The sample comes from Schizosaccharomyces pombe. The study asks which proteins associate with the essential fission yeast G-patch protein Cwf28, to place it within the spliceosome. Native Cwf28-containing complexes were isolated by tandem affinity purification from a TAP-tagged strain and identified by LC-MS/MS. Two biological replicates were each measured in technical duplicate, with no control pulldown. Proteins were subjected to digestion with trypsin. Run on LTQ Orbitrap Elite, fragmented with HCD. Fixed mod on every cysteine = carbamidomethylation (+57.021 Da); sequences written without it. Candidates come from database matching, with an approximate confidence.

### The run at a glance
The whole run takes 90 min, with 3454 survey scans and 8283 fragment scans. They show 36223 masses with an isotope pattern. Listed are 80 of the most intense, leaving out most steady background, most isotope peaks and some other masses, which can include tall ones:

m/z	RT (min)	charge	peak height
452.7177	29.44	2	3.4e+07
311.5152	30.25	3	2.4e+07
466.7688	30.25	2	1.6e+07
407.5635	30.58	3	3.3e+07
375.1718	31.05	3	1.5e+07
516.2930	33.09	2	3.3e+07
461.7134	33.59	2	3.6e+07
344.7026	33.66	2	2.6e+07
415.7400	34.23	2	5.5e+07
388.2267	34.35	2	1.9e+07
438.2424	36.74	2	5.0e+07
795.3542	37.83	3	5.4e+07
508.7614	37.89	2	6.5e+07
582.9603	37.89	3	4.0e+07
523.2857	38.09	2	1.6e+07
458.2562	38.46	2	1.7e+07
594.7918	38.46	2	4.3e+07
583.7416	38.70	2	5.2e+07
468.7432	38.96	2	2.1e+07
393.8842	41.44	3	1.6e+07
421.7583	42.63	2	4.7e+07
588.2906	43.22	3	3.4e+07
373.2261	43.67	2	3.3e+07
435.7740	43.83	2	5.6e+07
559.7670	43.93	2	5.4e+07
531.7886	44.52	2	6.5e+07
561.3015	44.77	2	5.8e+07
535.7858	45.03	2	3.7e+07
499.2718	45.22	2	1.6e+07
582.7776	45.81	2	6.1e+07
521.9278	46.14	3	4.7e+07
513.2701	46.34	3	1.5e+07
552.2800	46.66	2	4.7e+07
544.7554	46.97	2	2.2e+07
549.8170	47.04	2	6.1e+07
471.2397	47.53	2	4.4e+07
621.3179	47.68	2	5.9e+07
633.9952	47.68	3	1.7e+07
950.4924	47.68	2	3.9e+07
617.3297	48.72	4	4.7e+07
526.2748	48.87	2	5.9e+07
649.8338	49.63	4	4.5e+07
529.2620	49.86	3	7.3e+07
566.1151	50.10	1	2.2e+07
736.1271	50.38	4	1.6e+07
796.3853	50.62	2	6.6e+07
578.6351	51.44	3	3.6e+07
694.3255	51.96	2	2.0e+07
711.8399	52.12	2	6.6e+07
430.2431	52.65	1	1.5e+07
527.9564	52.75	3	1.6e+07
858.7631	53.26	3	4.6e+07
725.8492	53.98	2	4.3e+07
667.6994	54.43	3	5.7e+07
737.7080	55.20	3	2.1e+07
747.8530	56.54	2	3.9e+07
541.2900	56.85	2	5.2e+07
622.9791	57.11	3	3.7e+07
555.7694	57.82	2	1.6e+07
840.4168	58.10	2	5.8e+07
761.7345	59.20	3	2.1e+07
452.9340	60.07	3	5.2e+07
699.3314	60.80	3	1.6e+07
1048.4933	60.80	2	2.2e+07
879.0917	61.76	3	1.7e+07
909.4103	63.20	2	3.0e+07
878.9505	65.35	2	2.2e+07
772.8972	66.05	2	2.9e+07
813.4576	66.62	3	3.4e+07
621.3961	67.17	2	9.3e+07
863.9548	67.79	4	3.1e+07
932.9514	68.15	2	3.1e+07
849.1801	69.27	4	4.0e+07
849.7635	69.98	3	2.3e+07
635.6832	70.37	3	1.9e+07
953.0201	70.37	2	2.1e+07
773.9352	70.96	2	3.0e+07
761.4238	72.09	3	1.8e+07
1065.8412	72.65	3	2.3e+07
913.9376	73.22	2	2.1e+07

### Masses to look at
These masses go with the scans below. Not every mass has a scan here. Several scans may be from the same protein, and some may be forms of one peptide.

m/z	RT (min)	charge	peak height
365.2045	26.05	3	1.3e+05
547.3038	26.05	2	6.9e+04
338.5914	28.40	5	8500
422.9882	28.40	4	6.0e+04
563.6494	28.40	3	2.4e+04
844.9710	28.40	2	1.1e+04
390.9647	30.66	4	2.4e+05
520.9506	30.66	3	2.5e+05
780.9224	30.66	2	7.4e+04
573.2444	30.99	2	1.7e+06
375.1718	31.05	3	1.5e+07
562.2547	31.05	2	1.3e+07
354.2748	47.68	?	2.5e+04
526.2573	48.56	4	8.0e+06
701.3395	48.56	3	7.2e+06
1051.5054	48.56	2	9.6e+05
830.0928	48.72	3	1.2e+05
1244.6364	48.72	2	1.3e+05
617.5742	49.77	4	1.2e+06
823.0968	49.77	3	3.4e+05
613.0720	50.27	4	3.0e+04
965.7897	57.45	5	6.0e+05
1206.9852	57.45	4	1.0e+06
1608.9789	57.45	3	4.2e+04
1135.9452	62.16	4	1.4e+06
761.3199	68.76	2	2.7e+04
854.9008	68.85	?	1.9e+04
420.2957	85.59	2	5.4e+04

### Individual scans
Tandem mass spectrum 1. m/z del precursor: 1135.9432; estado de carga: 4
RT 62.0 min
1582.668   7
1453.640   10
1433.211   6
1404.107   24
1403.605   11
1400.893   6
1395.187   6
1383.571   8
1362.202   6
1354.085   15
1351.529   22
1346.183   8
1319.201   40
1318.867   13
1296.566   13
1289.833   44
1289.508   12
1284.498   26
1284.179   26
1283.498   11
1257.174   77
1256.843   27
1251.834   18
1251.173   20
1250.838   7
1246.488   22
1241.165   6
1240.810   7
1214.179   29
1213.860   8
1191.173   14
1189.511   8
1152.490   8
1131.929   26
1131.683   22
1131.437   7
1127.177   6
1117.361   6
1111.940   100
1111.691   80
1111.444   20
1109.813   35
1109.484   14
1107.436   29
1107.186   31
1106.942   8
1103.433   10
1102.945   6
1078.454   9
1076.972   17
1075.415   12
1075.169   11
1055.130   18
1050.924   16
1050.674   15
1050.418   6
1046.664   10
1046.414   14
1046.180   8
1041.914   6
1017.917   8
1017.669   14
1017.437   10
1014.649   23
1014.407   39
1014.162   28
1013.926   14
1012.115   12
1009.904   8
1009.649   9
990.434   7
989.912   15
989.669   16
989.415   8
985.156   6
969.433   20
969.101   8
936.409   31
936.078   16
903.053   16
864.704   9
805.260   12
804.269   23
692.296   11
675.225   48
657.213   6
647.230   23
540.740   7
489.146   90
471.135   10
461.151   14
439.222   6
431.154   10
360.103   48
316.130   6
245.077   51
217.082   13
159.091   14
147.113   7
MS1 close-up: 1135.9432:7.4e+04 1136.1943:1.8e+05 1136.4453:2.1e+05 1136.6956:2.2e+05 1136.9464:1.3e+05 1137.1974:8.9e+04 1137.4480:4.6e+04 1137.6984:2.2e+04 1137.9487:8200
Top hit: DEDEWESDEY[Phospho]EEVVDGSASHPIEEDSVSTDFQNHDYEK
How sure: moderate
Next best: DEDEWES[Phospho]DEYEEVVDGSASHPIEEDSVSTDFQNHDYEK (very low)
Too few site-determining ions to place the modification firmly.
Assignments under the best match:
- 147.113: y1
- 159.091: Imm-W
- 217.082: a2
- 245.077: b2
- 360.103: b3
- 431.154: int(DEW)
- 439.222: y3
- 461.151: a4
- 471.135: b4-H2O
- 489.146: b4
- 540.740: y8 2+
- 647.230: a5
- 657.213: b5-H2O
- 675.225: b5
- 692.296: y11 2+
- 804.269: b6
- 864.704: y23 3+
- 903.053: y24 3+
- 936.078: y25 3+
- 936.409: y25 3+ isotope
- 969.101: y26 3+
- 969.433: y26 3+ isotope
- 1012.115: y27 3+
- 1055.130: y28 3+
- 1076.972: y18 2+
- 1107.186: y37 4+
- 1107.436: y37 4+ isotope
- 1111.444: precursor-H3PO4 4+
- 1111.691: precursor-H3PO4 4+ isotope
- 1111.940: precursor-H3PO4 4+ 2nd isotope
- 1117.361: b9-H2O
- 1131.437: precursor-H2O 4+
- 1131.683: precursor-NH3 4+
- 1131.929: precursor-NH3 4+ isotope
- 1246.488: y32 3+
- 1289.508: y33 3+
- 1289.833: y33 3+ isotope
- 1296.566: y10
- 1351.529: y34 3+
- 1354.085: y24 2+
- 1383.571: y11
- 1403.605: y25 2+
- 1404.107: y25 2+ isotope

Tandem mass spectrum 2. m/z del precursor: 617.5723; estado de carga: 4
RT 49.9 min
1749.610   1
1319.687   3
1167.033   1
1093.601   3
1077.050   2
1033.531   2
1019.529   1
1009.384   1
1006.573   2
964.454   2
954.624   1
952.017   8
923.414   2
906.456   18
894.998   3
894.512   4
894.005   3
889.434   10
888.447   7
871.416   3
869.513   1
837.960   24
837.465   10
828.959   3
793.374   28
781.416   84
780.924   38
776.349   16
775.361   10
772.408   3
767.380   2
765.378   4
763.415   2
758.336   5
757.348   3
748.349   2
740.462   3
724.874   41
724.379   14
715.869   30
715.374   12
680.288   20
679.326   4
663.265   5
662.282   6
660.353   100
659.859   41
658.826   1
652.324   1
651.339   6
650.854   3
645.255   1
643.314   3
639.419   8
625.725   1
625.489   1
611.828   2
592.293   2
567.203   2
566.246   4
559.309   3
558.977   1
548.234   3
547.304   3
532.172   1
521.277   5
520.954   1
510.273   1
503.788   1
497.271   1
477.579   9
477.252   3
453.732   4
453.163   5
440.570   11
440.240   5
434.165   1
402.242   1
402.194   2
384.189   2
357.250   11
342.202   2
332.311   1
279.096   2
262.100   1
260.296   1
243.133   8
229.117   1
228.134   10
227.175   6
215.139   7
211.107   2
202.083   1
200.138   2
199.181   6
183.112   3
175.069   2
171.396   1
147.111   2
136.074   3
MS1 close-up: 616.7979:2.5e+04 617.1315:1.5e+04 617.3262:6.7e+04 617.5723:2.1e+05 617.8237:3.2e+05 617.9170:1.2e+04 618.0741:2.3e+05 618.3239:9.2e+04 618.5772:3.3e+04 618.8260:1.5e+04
Top hit: LNSSYDLLIEPQ[Deamidated]SHETPGKPLK
How sure: very high
Assignments:
- 136.074: Imm-Y
- 147.111: y1
- 199.181: int(LL-CO)
- 200.138: a2
- 202.083: int(NS)
- 211.107: b2-NH3
- 215.139: int(IE-CO)
- 227.175: int(LL)
- 228.134: b2
- 229.117: int(DL)
- 243.133: int(IE)
- 279.096: int(YD)
- 342.202: int(DLL)
- 357.250: y3
- 384.189: b4-H2O
- 402.194: b4
- 440.570: y12 3+
- 453.163: int(SSYD)
- 503.788: y9 2+
- 521.277: y14 3+
- 547.304: y10 2+
- 548.234: b5-NH3
- 558.977: y15 3+
- 559.309: y15 3+ isotope
- 611.828: y11 2+
- 639.419: y6
- 651.339: y12-H2O 2+
- 660.353: y12 2+
- 662.282: b6-H2O
- 663.265: b6-NH3
- 680.288: b6
- 715.869: y13-H2O 2+
- 724.874: y13 2+
- 740.462: y7
- 765.378: a7
- 772.408: y14-H2O 2+
- 775.361: b7-H2O
- 776.349: b7-NH3
- 781.416: y14 2+
- 793.374: b7
- 828.959: y15-H2O 2+
- 837.960: y15 2+
- 869.513: y8
- 888.447: b8-H2O
- 889.434: b8-NH3
- 894.512: y16 2+
- 906.456: b8
- 952.017: y17 2+
- 1006.573: y9
- 1019.529: b9
- 1033.531: y18 2+
- 1077.050: y19 2+
- 1093.601: y10
- 1319.687: y12

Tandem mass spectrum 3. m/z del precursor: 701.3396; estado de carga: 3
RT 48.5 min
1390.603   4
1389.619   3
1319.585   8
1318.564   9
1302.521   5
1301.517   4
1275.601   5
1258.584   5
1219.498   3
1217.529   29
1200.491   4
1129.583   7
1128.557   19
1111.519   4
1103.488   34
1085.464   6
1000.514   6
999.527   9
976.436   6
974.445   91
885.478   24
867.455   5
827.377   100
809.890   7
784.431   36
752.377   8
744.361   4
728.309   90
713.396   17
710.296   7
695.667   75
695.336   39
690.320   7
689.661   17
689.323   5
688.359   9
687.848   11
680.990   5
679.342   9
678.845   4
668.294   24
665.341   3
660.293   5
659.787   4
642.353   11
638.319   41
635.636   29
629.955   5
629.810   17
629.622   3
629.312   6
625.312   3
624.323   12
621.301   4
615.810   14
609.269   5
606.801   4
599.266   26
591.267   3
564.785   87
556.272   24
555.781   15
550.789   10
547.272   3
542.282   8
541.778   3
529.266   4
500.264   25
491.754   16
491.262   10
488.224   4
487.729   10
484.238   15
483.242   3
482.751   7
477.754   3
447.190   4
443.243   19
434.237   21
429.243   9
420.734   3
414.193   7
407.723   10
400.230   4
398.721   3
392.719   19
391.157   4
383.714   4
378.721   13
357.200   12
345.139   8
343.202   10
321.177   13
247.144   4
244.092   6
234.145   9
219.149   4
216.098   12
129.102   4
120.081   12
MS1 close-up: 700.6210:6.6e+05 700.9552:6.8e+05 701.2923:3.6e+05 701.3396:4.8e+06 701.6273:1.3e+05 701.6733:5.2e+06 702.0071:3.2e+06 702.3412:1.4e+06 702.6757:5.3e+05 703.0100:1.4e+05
Top hit: RKDLEAATNEFVEDYSSK
How sure: very high
Assignments:
- 120.081: Imm-F
- 129.102: y1-H2O
- 216.098: int(TN)
- 219.149: int(FV-CO)
- 234.145: y2
- 244.092: int(NE)
- 247.144: int(FV)
- 321.177: y3
- 345.139: int(TNE)
- 357.200: b6 2+
- 383.714: b7-H2O 2+
- 392.719: b7 2+
- 400.230: b3
- 414.193: y7 2+
- 434.237: b8-H2O 2+
- 443.243: b8 2+
- 484.238: y4
- 487.729: y8 2+
- 491.262: b9-H2O 2+
- 491.754: b9-NH3 2+
- 500.264: b9 2+
- 555.781: b10-H2O 2+
- 556.272: b10-NH3 2+
- 564.785: b10 2+
- 599.266: y5
- 609.269: y10 2+
- 629.312: b11-H2O 2+
- 629.810: b11-NH3 2+
- 638.319: b11 2+
- 642.353: b5
- 659.787: y11 2+
- 660.293: y11 2+ isotope
- 678.845: b12-H2O 2+
- 679.342: b12-NH3 2+
- 687.848: b12 2+
- 695.336: precursor-H2O 3+
- 695.667: precursor-NH3 3+
- 710.296: y6-H2O
- 713.396: b6
- 728.309: y6
- 752.377: b13 2+
- 784.431: b7
- 809.890: b14 2+
- 827.377: y7
- 885.478: b8
- 974.445: y8
- 999.527: b9
- 1103.488: y9
- 1128.557: b10
- 1217.529: y10
- 1389.619: y12

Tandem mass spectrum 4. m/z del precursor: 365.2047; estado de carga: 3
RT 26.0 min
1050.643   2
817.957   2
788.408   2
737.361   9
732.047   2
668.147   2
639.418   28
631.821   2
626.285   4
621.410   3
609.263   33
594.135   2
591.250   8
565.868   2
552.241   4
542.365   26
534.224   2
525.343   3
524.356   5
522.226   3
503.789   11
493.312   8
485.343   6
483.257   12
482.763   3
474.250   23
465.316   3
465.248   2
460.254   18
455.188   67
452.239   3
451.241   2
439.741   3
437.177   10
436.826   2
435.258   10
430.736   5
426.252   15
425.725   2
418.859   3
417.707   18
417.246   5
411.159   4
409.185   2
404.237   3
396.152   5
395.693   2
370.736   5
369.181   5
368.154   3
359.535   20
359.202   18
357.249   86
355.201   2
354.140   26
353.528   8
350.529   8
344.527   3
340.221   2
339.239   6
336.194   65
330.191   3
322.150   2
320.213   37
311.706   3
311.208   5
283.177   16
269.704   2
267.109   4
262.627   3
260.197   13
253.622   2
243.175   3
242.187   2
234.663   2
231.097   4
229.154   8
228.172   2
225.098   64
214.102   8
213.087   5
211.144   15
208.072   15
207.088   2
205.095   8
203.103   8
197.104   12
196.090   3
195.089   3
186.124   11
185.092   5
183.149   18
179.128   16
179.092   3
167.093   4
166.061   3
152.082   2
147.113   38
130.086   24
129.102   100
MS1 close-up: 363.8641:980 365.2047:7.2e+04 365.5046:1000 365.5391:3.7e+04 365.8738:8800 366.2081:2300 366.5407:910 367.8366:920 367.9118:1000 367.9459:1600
Compared with scan 2, the neutral mass is about 1373.67 Da lighter. Recurring here: that scan's y1, y3, y6 and y9 2+.
Top hit: SHETPGKPLK
How sure: very high
Assignments:
- 129.102: y1-H2O
- 130.086: y1-NH3
- 147.113: y1
- 179.128: y3 2+
- 183.149: int(PL-CO)
- 186.124: int(GK)
- 197.104: a2
- 203.103: int(ET-CO)
- 207.088: b2-H2O
- 211.144: int(PL)
- 213.087: int(ET-H2O)
- 225.098: b2
- 231.097: int(ET)
- 234.663: y4-NH3 2+
- 242.187: y2-H2O
- 243.175: y4 2+
- 260.197: y2
- 267.109: int(HE)
- 283.177: int(PGK)
- 320.213: y6 2+
- 336.194: y9 3+
- 339.239: y3-H2O
- 340.221: y3-NH3
- 354.140: b3
- 357.249: y3
- 359.202: precursor-H2O 3+
- 359.535: precursor-H2O 3+ isotope
- 368.154: int(HET)
- 369.181: b7 2+
- 370.736: y7 2+
- 417.707: b8 2+
- 426.252: y8-H2O 2+
- 435.258: y8 2+
- 437.177: b4-H2O
- 455.188: b4
- 465.248: b9-H2O 2+
- 474.250: b9 2+
- 485.343: y4
- 493.312: int(PGKPL)
- 503.789: y9 2+
- 525.343: y5-NH3
- 542.365: y5
- 552.241: b5
- 591.250: b6-H2O
- 609.263: b6
- 639.418: y6
- 737.361: b7

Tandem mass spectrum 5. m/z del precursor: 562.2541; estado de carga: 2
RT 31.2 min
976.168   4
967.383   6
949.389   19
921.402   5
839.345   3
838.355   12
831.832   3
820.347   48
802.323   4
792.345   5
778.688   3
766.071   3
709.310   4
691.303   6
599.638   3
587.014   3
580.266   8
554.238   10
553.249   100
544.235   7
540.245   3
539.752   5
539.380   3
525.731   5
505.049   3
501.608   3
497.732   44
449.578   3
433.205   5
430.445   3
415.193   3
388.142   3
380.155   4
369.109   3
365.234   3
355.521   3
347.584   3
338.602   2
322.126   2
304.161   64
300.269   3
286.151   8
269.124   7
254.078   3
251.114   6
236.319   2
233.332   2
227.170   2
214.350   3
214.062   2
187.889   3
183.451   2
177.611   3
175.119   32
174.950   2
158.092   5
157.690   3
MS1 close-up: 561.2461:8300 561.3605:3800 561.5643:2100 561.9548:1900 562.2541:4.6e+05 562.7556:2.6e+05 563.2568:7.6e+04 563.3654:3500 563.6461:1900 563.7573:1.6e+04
Top hit: EREEFEER
How sure: very high
Assignments:
- 158.092: y1-NH3
- 175.119: y1
- 269.124: b2-NH3
- 286.151: b2
- 304.161: y2
- 415.193: b3
- 433.205: y3
- 497.732: y7 2+
- 544.235: b4
- 553.249: precursor-H2O 2+
- 580.266: y4
- 691.303: b5
- 709.310: y5
- 792.345: a6
- 820.347: b6
- 838.355: y6
- 949.389: b7

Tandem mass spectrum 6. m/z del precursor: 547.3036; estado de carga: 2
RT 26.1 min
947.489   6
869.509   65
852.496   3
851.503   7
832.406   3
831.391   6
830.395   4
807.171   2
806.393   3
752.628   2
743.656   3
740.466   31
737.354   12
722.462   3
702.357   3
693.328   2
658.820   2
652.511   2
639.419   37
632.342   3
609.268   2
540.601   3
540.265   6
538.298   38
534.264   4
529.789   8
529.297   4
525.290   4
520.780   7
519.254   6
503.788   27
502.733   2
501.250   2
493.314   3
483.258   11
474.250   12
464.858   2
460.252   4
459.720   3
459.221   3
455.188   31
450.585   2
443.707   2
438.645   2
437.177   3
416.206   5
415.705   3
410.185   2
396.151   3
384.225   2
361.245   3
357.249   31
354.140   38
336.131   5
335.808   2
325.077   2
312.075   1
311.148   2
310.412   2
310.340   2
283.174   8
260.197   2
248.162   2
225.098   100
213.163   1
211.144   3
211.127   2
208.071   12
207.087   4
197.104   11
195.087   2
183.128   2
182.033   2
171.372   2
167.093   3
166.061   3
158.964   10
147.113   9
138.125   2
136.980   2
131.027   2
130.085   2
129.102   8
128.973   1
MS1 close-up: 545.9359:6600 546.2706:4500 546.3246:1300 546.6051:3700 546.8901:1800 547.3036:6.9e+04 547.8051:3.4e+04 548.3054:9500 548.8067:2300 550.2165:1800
Same neutral mass as scan 4, at another charge and at about the same time. The peaks in common include that scan's b6, b7, b9 2+, y1, y2, y3, y6 and y9 2+.
Top hit: SHETPGKPLK
How sure: very high
Assignments:
- 129.102: y1-H2O
- 130.085: y1-NH3
- 147.113: y1
- 197.104: a2
- 207.087: b2-H2O
- 211.144: int(PL)
- 225.098: b2
- 260.197: y2
- 283.174: int(PGK)
- 336.131: b3-H2O
- 354.140: b3
- 357.249: y3
- 384.225: int(TPGK)
- 437.177: b4-H2O
- 455.188: b4
- 474.250: b9 2+
- 493.314: int(PGKPL)
- 503.788: y9 2+
- 538.298: precursor-H2O 2+
- 609.268: b6
- 639.419: y6
- 722.462: y7-H2O
- 737.354: b7
- 740.466: y7
- 851.503: y8-H2O
- 869.509: y8
- 947.489: b9

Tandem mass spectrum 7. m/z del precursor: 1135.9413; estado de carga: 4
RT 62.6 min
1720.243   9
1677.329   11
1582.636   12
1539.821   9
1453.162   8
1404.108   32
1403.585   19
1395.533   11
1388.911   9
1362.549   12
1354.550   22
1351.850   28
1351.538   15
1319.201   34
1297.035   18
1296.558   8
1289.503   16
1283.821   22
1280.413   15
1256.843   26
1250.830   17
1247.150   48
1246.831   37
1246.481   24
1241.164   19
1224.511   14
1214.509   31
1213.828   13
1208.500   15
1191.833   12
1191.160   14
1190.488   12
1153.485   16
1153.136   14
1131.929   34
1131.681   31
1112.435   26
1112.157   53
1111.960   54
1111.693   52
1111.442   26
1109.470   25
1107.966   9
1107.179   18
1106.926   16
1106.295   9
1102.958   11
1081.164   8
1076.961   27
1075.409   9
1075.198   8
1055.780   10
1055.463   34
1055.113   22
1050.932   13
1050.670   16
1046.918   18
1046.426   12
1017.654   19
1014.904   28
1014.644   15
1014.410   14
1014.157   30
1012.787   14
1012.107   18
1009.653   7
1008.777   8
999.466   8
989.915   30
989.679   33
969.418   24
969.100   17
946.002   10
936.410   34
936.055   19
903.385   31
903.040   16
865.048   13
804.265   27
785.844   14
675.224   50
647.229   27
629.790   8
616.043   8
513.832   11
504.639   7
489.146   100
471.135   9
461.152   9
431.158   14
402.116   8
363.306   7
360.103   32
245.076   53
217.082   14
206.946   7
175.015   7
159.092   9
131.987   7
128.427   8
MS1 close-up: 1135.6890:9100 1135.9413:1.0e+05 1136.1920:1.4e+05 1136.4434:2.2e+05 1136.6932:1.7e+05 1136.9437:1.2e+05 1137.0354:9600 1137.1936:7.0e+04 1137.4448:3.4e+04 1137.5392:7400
Top hit: DEDEWESDEY[Phospho]EEVVDGSASHPIEEDSVSTDFQNHDYEK
How sure: low
Next best: DEDEWES[Phospho]DEYEEVVDGSASHPIEEDSVSTDFQNHDYEK (very low); DEDEWESDEYEEVVDGS[Phospho]ASHPIEEDSVSTDFQNHDYEK (very low)
Too few site-determining ions to place the modification firmly.
Assignments under the best match:
- 159.092: Imm-W
- 217.082: a2
- 245.076: b2
- 360.103: b3
- 461.152: a4
- 471.135: b4-H2O
- 489.146: b4
- 647.229: a5
- 675.224: b5
- 804.265: b6
- 903.040: y24 3+
- 969.100: y26 3+
- 1012.107: y27 3+
- 1055.113: y28 3+
- 1076.961: y18 2+
- 1107.179: y37 4+
- 1111.442: precursor-H3PO4 4+
- 1111.693: precursor-H3PO4 4+ isotope
- 1131.681: precursor-NH3 4+
- 1131.929: precursor-NH3 4+ isotope
- 1224.511: y21 2+
- 1246.481: y32 3+
- 1289.503: y33 3+
- 1296.558: y10
- 1351.538: y34 3+
- 1403.585: y25 2+
- 1453.162: y26 2+

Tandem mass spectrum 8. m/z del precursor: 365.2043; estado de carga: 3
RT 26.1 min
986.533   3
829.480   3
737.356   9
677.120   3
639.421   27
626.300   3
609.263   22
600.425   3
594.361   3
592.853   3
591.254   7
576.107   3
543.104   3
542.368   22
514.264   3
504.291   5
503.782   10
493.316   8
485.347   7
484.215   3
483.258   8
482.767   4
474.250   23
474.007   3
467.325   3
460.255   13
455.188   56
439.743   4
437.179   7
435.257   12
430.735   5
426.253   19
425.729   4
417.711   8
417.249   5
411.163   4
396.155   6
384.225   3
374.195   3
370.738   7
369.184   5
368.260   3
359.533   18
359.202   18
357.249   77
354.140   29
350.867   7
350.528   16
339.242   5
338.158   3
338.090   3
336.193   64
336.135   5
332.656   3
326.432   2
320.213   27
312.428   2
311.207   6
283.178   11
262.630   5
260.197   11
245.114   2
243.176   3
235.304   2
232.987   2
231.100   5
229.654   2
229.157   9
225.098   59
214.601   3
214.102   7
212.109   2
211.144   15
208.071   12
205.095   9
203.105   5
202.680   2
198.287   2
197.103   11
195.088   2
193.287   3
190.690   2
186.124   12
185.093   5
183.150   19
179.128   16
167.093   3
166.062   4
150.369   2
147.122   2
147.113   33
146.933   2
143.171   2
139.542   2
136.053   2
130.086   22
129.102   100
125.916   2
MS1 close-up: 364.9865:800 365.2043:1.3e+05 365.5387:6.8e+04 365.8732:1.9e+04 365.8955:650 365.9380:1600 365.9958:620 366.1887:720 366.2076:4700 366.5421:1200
Same precursor as scan 4 and at about the same time. Recurring here: scan 4's y4 2+, y5, y6, y6 2+, y7 2+, y8 2+, y9 2+ and y9 3+.
Top hit: SHETPGKPLK
How sure: very high
Assignments:
- 129.102: y1-H2O
- 130.086: y1-NH3
- 147.113: y1
- 179.128: y3 2+
- 183.150: int(PL-CO)
- 186.124: int(GK)
- 197.103: a2
- 211.144: int(PL)
- 225.098: b2
- 231.100: int(ET)
- 243.176: y4 2+
- 260.197: y2
- 283.178: int(PGK)
- 320.213: y6 2+
- 336.135: b3-H2O
- 336.193: y9 3+
- 354.140: b3
- 357.249: y3
- 359.202: precursor-H2O 3+
- 359.533: precursor-NH3 3+
- 369.184: b7 2+
- 370.738: y7 2+
- 384.225: int(TPGK)
- 417.711: b8 2+
- 426.253: y8-H2O 2+
- 435.257: y8 2+
- 437.179: b4-H2O
- 455.188: b4
- 474.250: b9 2+
- 485.347: y4
- 493.316: int(PGKPL)
- 503.782: y9 2+
- 542.368: y5
- 591.254: b6-H2O
- 609.263: b6
- 639.421: y6
- 737.356: b7

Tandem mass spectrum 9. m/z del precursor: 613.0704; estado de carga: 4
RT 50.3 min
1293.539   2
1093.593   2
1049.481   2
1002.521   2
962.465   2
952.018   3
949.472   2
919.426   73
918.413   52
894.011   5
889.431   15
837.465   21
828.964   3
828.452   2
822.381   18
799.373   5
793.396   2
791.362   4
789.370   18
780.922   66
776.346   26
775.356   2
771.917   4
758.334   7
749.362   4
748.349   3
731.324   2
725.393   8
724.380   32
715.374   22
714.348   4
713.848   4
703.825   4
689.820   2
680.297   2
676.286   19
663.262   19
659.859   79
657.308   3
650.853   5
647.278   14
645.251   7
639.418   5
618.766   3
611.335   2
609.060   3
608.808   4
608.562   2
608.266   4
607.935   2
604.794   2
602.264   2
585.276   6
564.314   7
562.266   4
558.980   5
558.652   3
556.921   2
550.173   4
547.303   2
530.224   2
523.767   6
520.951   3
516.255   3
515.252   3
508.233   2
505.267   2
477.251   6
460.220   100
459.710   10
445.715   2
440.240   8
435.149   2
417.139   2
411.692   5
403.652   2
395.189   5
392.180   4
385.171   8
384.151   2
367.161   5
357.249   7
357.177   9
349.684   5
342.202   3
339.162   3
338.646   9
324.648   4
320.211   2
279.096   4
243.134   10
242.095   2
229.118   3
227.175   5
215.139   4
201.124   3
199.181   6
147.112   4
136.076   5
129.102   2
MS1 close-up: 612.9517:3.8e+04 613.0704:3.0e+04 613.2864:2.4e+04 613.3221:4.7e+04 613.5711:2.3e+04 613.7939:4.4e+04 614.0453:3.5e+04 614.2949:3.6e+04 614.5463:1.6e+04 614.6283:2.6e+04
Relative to scan 2, the neutral mass is about 18.01 Da lighter. Recurring here: scan 2's y1, y3, y6, y10 and y10 2+.
Top hit: LN[Ammonia-loss]SSYDLLIEPQSHETPGKPLK
How sure: moderate
Assignments:
- 129.102: y1-H2O
- 136.076: Imm-Y
- 147.112: y1
- 199.181: int(LL-CO)
- 201.124: int(DL-CO)
- 215.139: int(IE-CO)
- 227.175: int(LL)
- 229.118: int(DL)
- 243.134: int(IE)
- 279.096: int(YD)
- 320.211: y6 2+
- 342.202: int(DLL)
- 357.177: a4
- 357.249: y3
- 367.161: b4-H2O
- 385.171: b4
- 392.180: int(YDL)
- 435.149: int(N[Ammonia-loss]SSY)
- 440.240: y12 3+
- 505.267: int(YDLL)
- 520.951: y14 3+
- 530.224: b5-H2O
- 547.303: y10 2+
- 608.562: precursor-H2O 4+
- 608.808: precursor-NH3 4+
- 609.060: precursor-NH3 4+ isotope
- 611.335: y11 2+
- 639.418: y6
- 645.251: b6-H2O
- 650.853: y12-H2O 2+
- 659.859: y12 2+
- 663.262: b6
- 680.297: int(PQSHET)
- 715.374: y13-H2O 2+
- 724.380: y13 2+
- 748.349: a7
- 758.334: b7-H2O
- 771.917: y14-H2O 2+
- 776.346: b7
- 780.922: y14 2+
- 828.452: y15-H2O 2+
- 837.465: y15 2+
- 889.431: b8
- 894.011: y16 2+
- 1002.521: b9
- 1093.593: y10

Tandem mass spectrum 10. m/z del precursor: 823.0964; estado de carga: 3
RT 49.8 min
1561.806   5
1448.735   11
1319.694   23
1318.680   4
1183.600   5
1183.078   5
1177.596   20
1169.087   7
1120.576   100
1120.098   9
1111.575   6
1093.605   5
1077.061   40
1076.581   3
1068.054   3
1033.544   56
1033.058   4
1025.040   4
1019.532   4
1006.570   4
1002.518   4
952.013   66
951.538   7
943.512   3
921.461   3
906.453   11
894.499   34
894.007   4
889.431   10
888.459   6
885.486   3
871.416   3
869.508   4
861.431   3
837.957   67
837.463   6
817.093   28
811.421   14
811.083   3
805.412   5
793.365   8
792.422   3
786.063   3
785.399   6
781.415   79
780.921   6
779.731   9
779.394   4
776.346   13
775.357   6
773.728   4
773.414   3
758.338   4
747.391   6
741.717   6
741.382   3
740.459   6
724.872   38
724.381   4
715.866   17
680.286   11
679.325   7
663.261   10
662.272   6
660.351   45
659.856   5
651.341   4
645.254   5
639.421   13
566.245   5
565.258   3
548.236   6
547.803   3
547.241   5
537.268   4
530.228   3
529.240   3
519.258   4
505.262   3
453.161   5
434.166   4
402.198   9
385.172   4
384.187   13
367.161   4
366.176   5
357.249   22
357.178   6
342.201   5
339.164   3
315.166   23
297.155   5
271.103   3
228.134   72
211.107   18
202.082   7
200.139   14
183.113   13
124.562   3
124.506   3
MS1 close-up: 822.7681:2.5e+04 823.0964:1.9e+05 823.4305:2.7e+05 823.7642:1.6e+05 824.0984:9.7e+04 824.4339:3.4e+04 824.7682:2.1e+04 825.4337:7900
The same neutral mass as scan 2, at another charge and at about the same time. Shared peaks include that scan's y12 2+, y13 2+, y14 2+, y15 2+, y16 2+, y17 2+, y18 2+ and y19 2+.
Top hit: LNSSYDLLIEPQ[Deamidated]SHETPGKPLK
How sure: high
Assignments:
- 200.139: a2
- 202.082: int(NS)
- 211.107: b2-NH3
- 228.134: b2
- 297.155: b3-H2O
- 315.166: b3
- 342.201: int(DLL)
- 357.249: y3
- 384.187: b4-H2O
- 385.172: b4-NH3
- 402.198: b4
- 453.161: int(SSYD)
- 505.262: int(YDLL)
- 537.268: a5
- 548.236: b5-NH3
- 565.258: b5
- 639.421: y6
- 651.341: y12-H2O 2+
- 660.351: y12 2+
- 662.272: b6-H2O
- 663.261: b6-NH3
- 680.286: b6
- 715.866: y13-H2O 2+
- 724.872: y13 2+
- 740.459: y7
- 747.391: y20 3+
- 775.357: b7-H2O
- 776.346: b7-NH3
- 781.415: y14 2+
- 785.399: y21 3+
- 793.365: b7
- 817.093: precursor-H2O 3+
- 837.957: y15 2+
- 869.508: y8
- 885.486: y16-H2O 2+
- 889.431: b8-NH3
- 894.499: y16 2+
- 906.453: b8
- 952.013: y17 2+
- 1002.518: b9-NH3
- 1006.570: y9
- 1019.532: b9
- 1033.544: y18 2+
- 1068.054: y19-H2O 2+
- 1076.581: y10-NH3
- 1077.061: y19 2+
- 1093.605: y10
- 1111.575: y20-H2O 2+
- 1120.576: y20 2+
- 1169.087: y21-NH3 2+
- 1177.596: y21 2+
- 1319.694: y12
- 1448.735: y13

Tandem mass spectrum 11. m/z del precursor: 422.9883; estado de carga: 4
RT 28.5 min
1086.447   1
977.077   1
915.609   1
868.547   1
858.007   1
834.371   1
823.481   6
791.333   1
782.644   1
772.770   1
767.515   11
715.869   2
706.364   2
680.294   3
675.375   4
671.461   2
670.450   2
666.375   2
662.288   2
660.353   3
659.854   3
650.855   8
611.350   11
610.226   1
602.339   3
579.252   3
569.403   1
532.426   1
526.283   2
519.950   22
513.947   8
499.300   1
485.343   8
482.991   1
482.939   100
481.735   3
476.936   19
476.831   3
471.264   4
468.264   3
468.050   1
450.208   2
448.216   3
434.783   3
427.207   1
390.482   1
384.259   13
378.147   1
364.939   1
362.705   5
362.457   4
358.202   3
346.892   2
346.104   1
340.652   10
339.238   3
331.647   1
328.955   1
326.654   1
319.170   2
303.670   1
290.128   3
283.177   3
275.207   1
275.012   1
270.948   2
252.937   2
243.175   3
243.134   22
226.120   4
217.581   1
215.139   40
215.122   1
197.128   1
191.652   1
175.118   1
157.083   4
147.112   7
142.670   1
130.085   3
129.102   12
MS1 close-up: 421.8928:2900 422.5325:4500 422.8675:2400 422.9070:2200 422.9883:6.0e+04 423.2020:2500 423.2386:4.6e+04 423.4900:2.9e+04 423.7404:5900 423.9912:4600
Top hit: IEPQSHETPGKPLKK
How sure: very high
Assignments:
- 129.102: y1-H2O
- 130.085: y1-NH3
- 147.112: y1
- 215.139: a2
- 226.120: int(PQ)
- 243.134: b2
- 243.175: y4 2+
- 275.207: y2
- 283.177: int(PGK)
- 339.238: int(KPL)
- 362.457: y13 4+
- 362.705: y13 4+ isotope
- 384.259: y7 2+
- 434.783: y8 2+
- 450.208: int(PQSH)
- 482.939: y13 3+
- 485.343: y4
- 499.300: y9 2+
- 579.252: int(PQSHE)
- 602.339: y11-H2O 2+
- 611.350: y11 2+
- 666.375: y12-H2O 2+
- 675.375: y12 2+
- 680.294: int(PQSHET)
- 767.515: y7

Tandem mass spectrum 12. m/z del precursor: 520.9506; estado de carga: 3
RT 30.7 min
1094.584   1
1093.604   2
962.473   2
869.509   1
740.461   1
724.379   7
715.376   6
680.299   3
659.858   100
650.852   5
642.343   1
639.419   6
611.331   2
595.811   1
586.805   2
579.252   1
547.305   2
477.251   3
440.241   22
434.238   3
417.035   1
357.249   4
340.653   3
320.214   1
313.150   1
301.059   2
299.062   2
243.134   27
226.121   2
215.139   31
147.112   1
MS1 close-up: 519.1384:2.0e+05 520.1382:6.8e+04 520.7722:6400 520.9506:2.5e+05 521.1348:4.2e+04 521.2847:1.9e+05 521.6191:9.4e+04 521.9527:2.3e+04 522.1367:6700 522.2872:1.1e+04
Relative to scan 11, this peptide measures about 128.09 Da lighter. Shared peaks include that scan's b2 and y1. Moved by the same mass, divided by the ion's charge: scan 11's y4 to 357.249 (y3 here), y7 to 639.419 (y6 here), y7 2+ to 320.214 (y6 2+ here), y11 2+ to 547.305 (y10 2+ here), y12 2+ to 611.331 (y11 2+ here).
Top hit: IEPQSHETPGKPLK
How sure: very high
Assignments:
- 147.112: y1
- 215.139: a2
- 226.121: int(PQ)
- 243.134: b2
- 313.150: int(PQS)
- 320.214: y6 2+
- 357.249: y3
- 440.241: y12 3+
- 547.305: y10 2+
- 579.252: int(PQSHE)
- 611.331: y11 2+
- 639.419: y6
- 650.852: y12-H2O 2+
- 659.858: y12 2+
- 680.299: int(PQSHET)
- 715.376: y13-H2O 2+
- 724.379: y13 2+
- 740.461: y7
- 869.509: y8
- 1093.604: y10

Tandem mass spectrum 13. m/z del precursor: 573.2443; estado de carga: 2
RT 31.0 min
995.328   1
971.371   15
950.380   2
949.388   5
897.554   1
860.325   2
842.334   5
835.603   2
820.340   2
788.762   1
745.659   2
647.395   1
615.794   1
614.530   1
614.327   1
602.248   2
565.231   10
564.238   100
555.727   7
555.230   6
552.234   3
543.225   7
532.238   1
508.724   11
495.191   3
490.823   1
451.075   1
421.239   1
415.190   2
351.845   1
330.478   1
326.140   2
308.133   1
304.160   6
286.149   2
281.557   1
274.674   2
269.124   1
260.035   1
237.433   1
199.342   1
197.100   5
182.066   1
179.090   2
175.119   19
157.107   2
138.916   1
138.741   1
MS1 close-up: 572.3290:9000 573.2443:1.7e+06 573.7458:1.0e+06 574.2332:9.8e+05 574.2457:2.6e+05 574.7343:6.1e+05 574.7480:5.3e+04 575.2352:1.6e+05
Against scan 5, this peptide measures about 21.98 Da heavier. Shared peaks include scan 5's b2, b3, y1 and y2. Moved by the same mass, divided by the ion's charge: that scan's b6 to 842.334, b7 to 971.371, y4 to 602.248, y6 to 860.325, y7 2+ to 508.724.
Top hit: EREEFEER plus a sodium ion in place of a proton (+21.982 Da), site not determined
How sure: high
Assignments:
- 157.107: y1-H2O
- 175.119: y1
- 269.124: b2-NH3
- 286.149: b2
- 304.160: y2
- 415.190: b3
- 508.724: y7 2+
- 564.238: precursor-H2O 2+
- 602.248: y4
- 842.334: b6
- 860.325: y6
- 971.371: b7

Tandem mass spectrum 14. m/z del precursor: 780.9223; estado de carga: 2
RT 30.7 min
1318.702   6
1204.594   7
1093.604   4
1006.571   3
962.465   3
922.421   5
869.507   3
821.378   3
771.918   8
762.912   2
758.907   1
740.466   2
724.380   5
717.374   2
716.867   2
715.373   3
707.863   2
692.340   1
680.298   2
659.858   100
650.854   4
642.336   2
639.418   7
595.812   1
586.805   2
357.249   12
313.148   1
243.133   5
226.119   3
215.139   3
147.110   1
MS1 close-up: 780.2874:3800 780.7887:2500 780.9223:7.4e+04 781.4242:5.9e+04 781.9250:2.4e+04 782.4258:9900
Same neutral mass as scan 12, in a different charge state and at about the same time. The peaks in common include scan 12's y1, y3, y6, y7, y8, y10, y12 2+ and y13 2+.
Top hit: IEPQSHETPGKPLK
How sure: very high
Assignments:
- 147.110: y1
- 215.139: a2
- 226.119: int(PQ)
- 243.133: b2
- 313.148: int(PQS)
- 357.249: y3
- 639.418: y6
- 650.854: y12-H2O 2+
- 659.858: y12 2+
- 680.298: int(PQSHET)
- 692.340: b6
- 707.863: b13 2+
- 715.373: y13-H2O 2+
- 724.380: y13 2+
- 740.466: y7
- 771.918: precursor-H2O 2+
- 821.378: b7
- 869.507: y8
- 922.421: b8
- 1006.571: y9
- 1093.604: y10
- 1204.594: b11
- 1318.702: y12

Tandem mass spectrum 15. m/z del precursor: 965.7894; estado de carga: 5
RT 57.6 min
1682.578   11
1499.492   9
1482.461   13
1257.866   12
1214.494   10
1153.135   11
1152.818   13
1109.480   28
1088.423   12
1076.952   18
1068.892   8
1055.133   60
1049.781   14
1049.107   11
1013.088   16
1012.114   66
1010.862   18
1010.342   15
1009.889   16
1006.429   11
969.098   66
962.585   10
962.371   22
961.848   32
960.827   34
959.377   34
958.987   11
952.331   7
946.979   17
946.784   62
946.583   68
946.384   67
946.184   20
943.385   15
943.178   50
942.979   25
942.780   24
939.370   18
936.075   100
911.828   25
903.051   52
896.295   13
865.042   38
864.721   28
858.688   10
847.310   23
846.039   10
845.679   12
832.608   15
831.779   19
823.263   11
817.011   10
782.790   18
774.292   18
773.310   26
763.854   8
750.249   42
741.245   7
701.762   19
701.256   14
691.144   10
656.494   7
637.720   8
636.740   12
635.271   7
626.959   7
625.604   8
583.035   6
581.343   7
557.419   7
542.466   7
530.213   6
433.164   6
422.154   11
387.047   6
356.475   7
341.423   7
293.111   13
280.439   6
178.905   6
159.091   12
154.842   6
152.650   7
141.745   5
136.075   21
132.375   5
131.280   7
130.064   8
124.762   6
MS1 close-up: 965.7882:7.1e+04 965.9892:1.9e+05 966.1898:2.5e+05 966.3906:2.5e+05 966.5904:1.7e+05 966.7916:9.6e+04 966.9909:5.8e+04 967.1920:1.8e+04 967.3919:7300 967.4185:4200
Top hit: QRDEDEWES[Phospho]DEYEEVVDGSASHPIEEDSVSTDFQNHDYEK
How sure: high
Assignments:
- 136.075: Imm-Y
- 159.091: Imm-W
- 293.111: int(EY)
- 422.154: int(EYE)
- 636.740: b10-H3PO4 2+
- 701.256: b11-H3PO4 2+
- 701.762: b11-H3PO4 2+ isotope
- 741.245: b11-H2O 2+
- 750.249: b11 2+
- 773.310: b6
- 782.790: b12-H3PO4 2+
- 823.263: b12-NH3 2+
- 831.779: b12 2+
- 847.310: b13-H3PO4 2+
- 864.721: y23 3+
- 896.295: b13 2+
- 903.051: y24 3+
- 911.828: b14-H3PO4 2+
- 936.075: y25 3+
- 946.184: precursor-H3PO4 5+
- 946.384: precursor-H3PO4 5+ isotope
- 946.583: precursor-H3PO4 5+ 2nd isotope
- 946.784: precursor-H3PO4 5+ 3rd isotope
- 952.331: b14-NH3 2+
- 959.377: b7
- 960.827: b14 2+
- 962.371: precursor-NH3 5+
- 969.098: y26 3+
- 1010.342: b15 2+
- 1012.114: y27 3+
- 1055.133: y28 3+
- 1076.952: y18 2+
- 1088.423: b8
- 1109.480: y29 3+
- 1482.461: b11-NH3
- 1499.492: b11

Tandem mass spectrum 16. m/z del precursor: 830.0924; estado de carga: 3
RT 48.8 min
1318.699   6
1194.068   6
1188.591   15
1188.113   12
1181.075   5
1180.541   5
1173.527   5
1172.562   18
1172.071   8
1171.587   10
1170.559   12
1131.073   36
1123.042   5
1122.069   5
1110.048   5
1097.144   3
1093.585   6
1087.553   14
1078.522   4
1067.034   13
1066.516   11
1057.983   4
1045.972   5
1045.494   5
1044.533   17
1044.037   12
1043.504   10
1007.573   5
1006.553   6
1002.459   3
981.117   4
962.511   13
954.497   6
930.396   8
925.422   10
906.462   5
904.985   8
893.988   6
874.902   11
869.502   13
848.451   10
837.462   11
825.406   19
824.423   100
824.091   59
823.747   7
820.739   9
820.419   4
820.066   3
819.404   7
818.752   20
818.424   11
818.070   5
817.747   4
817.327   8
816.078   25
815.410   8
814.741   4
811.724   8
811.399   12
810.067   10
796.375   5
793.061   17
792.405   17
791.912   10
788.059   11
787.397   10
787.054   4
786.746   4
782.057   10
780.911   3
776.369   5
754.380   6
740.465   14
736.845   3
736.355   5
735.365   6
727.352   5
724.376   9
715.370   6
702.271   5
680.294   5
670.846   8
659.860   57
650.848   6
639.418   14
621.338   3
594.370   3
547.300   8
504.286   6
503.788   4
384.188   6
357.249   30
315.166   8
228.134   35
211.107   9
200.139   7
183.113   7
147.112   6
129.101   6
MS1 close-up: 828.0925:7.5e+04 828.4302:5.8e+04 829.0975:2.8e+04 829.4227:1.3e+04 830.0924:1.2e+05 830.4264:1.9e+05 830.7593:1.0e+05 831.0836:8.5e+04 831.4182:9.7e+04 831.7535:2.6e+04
Against scan 10, this peptide measures about 20.99 Da heavier. The peaks in common include that scan's b6, b8, y3, y6, y7, y8, y9 and y10. Shifted by that mass, divided by the ion's charge: scan 10's y13 2+ to 735.365, y14 2+ to 791.912, y15 2+ to 848.451, y16 2+ to 904.985, y17 2+ to 962.511.
Top hit: LNSSYDLLIEPQSHETPGKPLK with a sodium ion in place of a proton (+21.982 Da) (unlocalised)
How sure: high
Assignments:
- 129.101: y1-H2O
- 147.112: y1
- 200.139: a2
- 211.107: b2-NH3
- 228.134: b2
- 315.166: b3
- 357.249: y3
- 384.188: b4-H2O
- 503.788: y9 2+
- 504.286: y9 2+ isotope
- 547.300: y10 2+
- 639.418: y6
- 650.848: y12-H2O 2+
- 659.860: y12 2+
- 680.294: b6
- 735.365: y13 2+
- 740.465: y7
- 754.380: y20 3+
- 791.912: y14 2+
- 824.091: precursor-H2O 3+
- 824.423: precursor-NH3 3+
- 848.451: y15 2+
- 869.502: y8
- 874.902: b15 2+
- 904.985: y16 2+
- 906.462: b8
- 925.422: b16 2+
- 962.511: y17 2+
- 1002.459: b18 2+
- 1006.553: y9
- 1044.037: y18 2+
- 1044.533: y18 2+ isotope
- 1057.983: b19-NH3 2+
- 1066.516: b19 2+
- 1087.553: y19 2+
- 1093.585: y10
- 1122.069: y20-H2O 2+
- 1131.073: y20 2+
- 1170.559: b10
- 1171.587: b21 2+
- 1188.113: y21 2+
- 1318.699: y12

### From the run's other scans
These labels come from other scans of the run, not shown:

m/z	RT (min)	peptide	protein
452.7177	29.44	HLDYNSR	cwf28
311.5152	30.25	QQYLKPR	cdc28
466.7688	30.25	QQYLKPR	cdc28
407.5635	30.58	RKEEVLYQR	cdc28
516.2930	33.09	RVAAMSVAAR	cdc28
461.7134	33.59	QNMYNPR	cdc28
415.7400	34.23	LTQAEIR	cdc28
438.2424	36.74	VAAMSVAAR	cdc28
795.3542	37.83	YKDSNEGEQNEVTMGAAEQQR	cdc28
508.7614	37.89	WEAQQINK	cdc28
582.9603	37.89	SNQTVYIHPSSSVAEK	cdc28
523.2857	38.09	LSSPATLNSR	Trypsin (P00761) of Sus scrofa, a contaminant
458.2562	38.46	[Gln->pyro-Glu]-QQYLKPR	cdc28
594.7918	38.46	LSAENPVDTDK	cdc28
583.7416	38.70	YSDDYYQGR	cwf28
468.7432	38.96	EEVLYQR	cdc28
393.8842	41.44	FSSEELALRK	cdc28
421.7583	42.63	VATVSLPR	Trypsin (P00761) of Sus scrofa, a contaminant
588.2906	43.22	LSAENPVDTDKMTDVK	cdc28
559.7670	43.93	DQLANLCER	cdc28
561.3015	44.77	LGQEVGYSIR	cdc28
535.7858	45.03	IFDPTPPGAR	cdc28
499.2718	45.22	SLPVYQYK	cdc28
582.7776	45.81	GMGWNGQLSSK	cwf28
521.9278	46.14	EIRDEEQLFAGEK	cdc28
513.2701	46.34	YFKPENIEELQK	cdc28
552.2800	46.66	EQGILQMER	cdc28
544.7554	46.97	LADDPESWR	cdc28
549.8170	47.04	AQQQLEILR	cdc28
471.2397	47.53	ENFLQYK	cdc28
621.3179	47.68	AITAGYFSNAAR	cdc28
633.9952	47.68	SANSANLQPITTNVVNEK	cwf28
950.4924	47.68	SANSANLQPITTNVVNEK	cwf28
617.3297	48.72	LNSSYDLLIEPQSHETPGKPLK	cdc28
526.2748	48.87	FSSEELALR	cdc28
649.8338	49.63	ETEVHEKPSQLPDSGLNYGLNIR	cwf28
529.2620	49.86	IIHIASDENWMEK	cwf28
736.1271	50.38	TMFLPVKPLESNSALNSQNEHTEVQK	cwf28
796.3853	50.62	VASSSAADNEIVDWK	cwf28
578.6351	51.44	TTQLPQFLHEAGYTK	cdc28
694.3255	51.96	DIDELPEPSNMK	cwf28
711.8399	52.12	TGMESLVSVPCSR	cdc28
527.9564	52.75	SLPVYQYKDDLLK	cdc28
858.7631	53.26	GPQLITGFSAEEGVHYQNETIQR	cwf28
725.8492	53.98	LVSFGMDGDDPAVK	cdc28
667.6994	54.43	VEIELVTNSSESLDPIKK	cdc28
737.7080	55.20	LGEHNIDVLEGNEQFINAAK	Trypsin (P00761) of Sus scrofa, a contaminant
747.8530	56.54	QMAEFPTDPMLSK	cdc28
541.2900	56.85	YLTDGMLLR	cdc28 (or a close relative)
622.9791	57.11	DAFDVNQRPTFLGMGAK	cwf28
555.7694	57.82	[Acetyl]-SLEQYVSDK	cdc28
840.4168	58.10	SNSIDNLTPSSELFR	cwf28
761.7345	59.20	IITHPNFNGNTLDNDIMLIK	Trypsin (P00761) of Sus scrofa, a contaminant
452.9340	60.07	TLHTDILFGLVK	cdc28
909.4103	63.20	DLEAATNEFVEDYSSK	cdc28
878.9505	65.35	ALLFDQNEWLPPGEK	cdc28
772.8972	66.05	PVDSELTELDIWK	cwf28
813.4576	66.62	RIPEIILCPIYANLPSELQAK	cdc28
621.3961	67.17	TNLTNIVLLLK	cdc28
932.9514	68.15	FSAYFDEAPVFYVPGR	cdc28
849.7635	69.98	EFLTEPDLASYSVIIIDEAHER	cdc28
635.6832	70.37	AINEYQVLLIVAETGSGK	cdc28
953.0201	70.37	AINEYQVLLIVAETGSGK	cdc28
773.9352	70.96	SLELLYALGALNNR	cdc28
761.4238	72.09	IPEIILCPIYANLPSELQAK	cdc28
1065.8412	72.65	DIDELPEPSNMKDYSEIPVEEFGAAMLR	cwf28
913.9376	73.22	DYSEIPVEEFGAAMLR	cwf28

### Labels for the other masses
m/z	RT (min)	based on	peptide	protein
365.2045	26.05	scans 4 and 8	SHETPGKPLK	cdc28
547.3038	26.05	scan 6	SHETPGKPLK	cdc28
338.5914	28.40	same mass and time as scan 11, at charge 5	IEPQSHETPGKPLKK	cdc28
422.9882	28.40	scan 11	IEPQSHETPGKPLKK	cdc28
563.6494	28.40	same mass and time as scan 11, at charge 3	IEPQSHETPGKPLKK	cdc28
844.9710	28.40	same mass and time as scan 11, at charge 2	IEPQSHETPGKPLKK	cdc28
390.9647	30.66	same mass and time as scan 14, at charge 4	IEPQSHETPGKPLK	cdc28
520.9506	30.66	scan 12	IEPQSHETPGKPLK	cdc28
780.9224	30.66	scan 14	IEPQSHETPGKPLK	cdc28
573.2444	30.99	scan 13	EREEFEER with a sodium ion in place of a proton (+21.982 Da); the site is not settled	cdc28
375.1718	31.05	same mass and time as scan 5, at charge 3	EREEFEER	cdc28
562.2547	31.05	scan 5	EREEFEER	cdc28
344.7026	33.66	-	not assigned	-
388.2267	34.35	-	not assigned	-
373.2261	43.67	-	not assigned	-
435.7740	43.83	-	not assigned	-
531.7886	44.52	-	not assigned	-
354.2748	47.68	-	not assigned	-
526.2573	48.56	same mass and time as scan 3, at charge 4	RKDLEAATNEFVEDYSSK	cdc28
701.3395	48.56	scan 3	RKDLEAATNEFVEDYSSK	cdc28
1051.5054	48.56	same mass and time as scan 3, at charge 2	RKDLEAATNEFVEDYSSK	cdc28
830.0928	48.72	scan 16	LNSSYDLLIEPQSHETPGKPLK + a sodium ion in place of a proton (+21.982 Da) (site open)	cdc28
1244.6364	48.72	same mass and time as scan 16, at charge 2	LNSSYDLLIEPQSHETPGKPLK, carrying a sodium ion in place of a proton (+21.982 Da) at an undetermined site	cdc28
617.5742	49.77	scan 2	LNSSYDLLIEPQ[Deamidated]SHETPGKPLK	cdc28
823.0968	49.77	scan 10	LNSSYDLLIEPQ[Deamidated]SHETPGKPLK	cdc28
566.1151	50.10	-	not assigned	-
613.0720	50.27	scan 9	LN[Ammonia-loss]SSYDLLIEPQSHETPGKPLK (uncertain)	cdc28, if the peptide is right
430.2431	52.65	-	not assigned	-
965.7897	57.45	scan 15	QRDEDEWES[Phospho]DEYEEVVDGSASHPIEEDSVSTDFQNHDYEK	cdc28
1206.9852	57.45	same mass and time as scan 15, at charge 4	QRDEDEWES[Phospho]DEYEEVVDGSASHPIEEDSVSTDFQNHDYEK	cdc28
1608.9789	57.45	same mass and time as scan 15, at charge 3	QRDEDEWES[Phospho]DEYEEVVDGSASHPIEEDSVSTDFQNHDYEK	cdc28
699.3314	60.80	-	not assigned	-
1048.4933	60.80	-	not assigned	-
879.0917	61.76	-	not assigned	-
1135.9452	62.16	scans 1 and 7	DEDEWESDEY[Phospho]EEVVDGSASHPIEEDSVSTDFQNHDYEK (site uncertain)	cdc28
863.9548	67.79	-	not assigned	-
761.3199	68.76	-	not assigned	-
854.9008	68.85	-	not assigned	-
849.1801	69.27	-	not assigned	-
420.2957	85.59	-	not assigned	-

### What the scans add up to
- Scans 1, 2, 3, 4, 5, 6, 8, 10, 11, 12, 13, 14, 15 and 16: 8 peptides of Pre-mRNA-splicing factor ATP-dependent RNA helicase-like protein cdc28 (cdc28, Q10752). These scans cover residues 93-115, 130-169, 183-190 and 193-210 of its 1055 residues. Scans 7 and 9 may belong here too.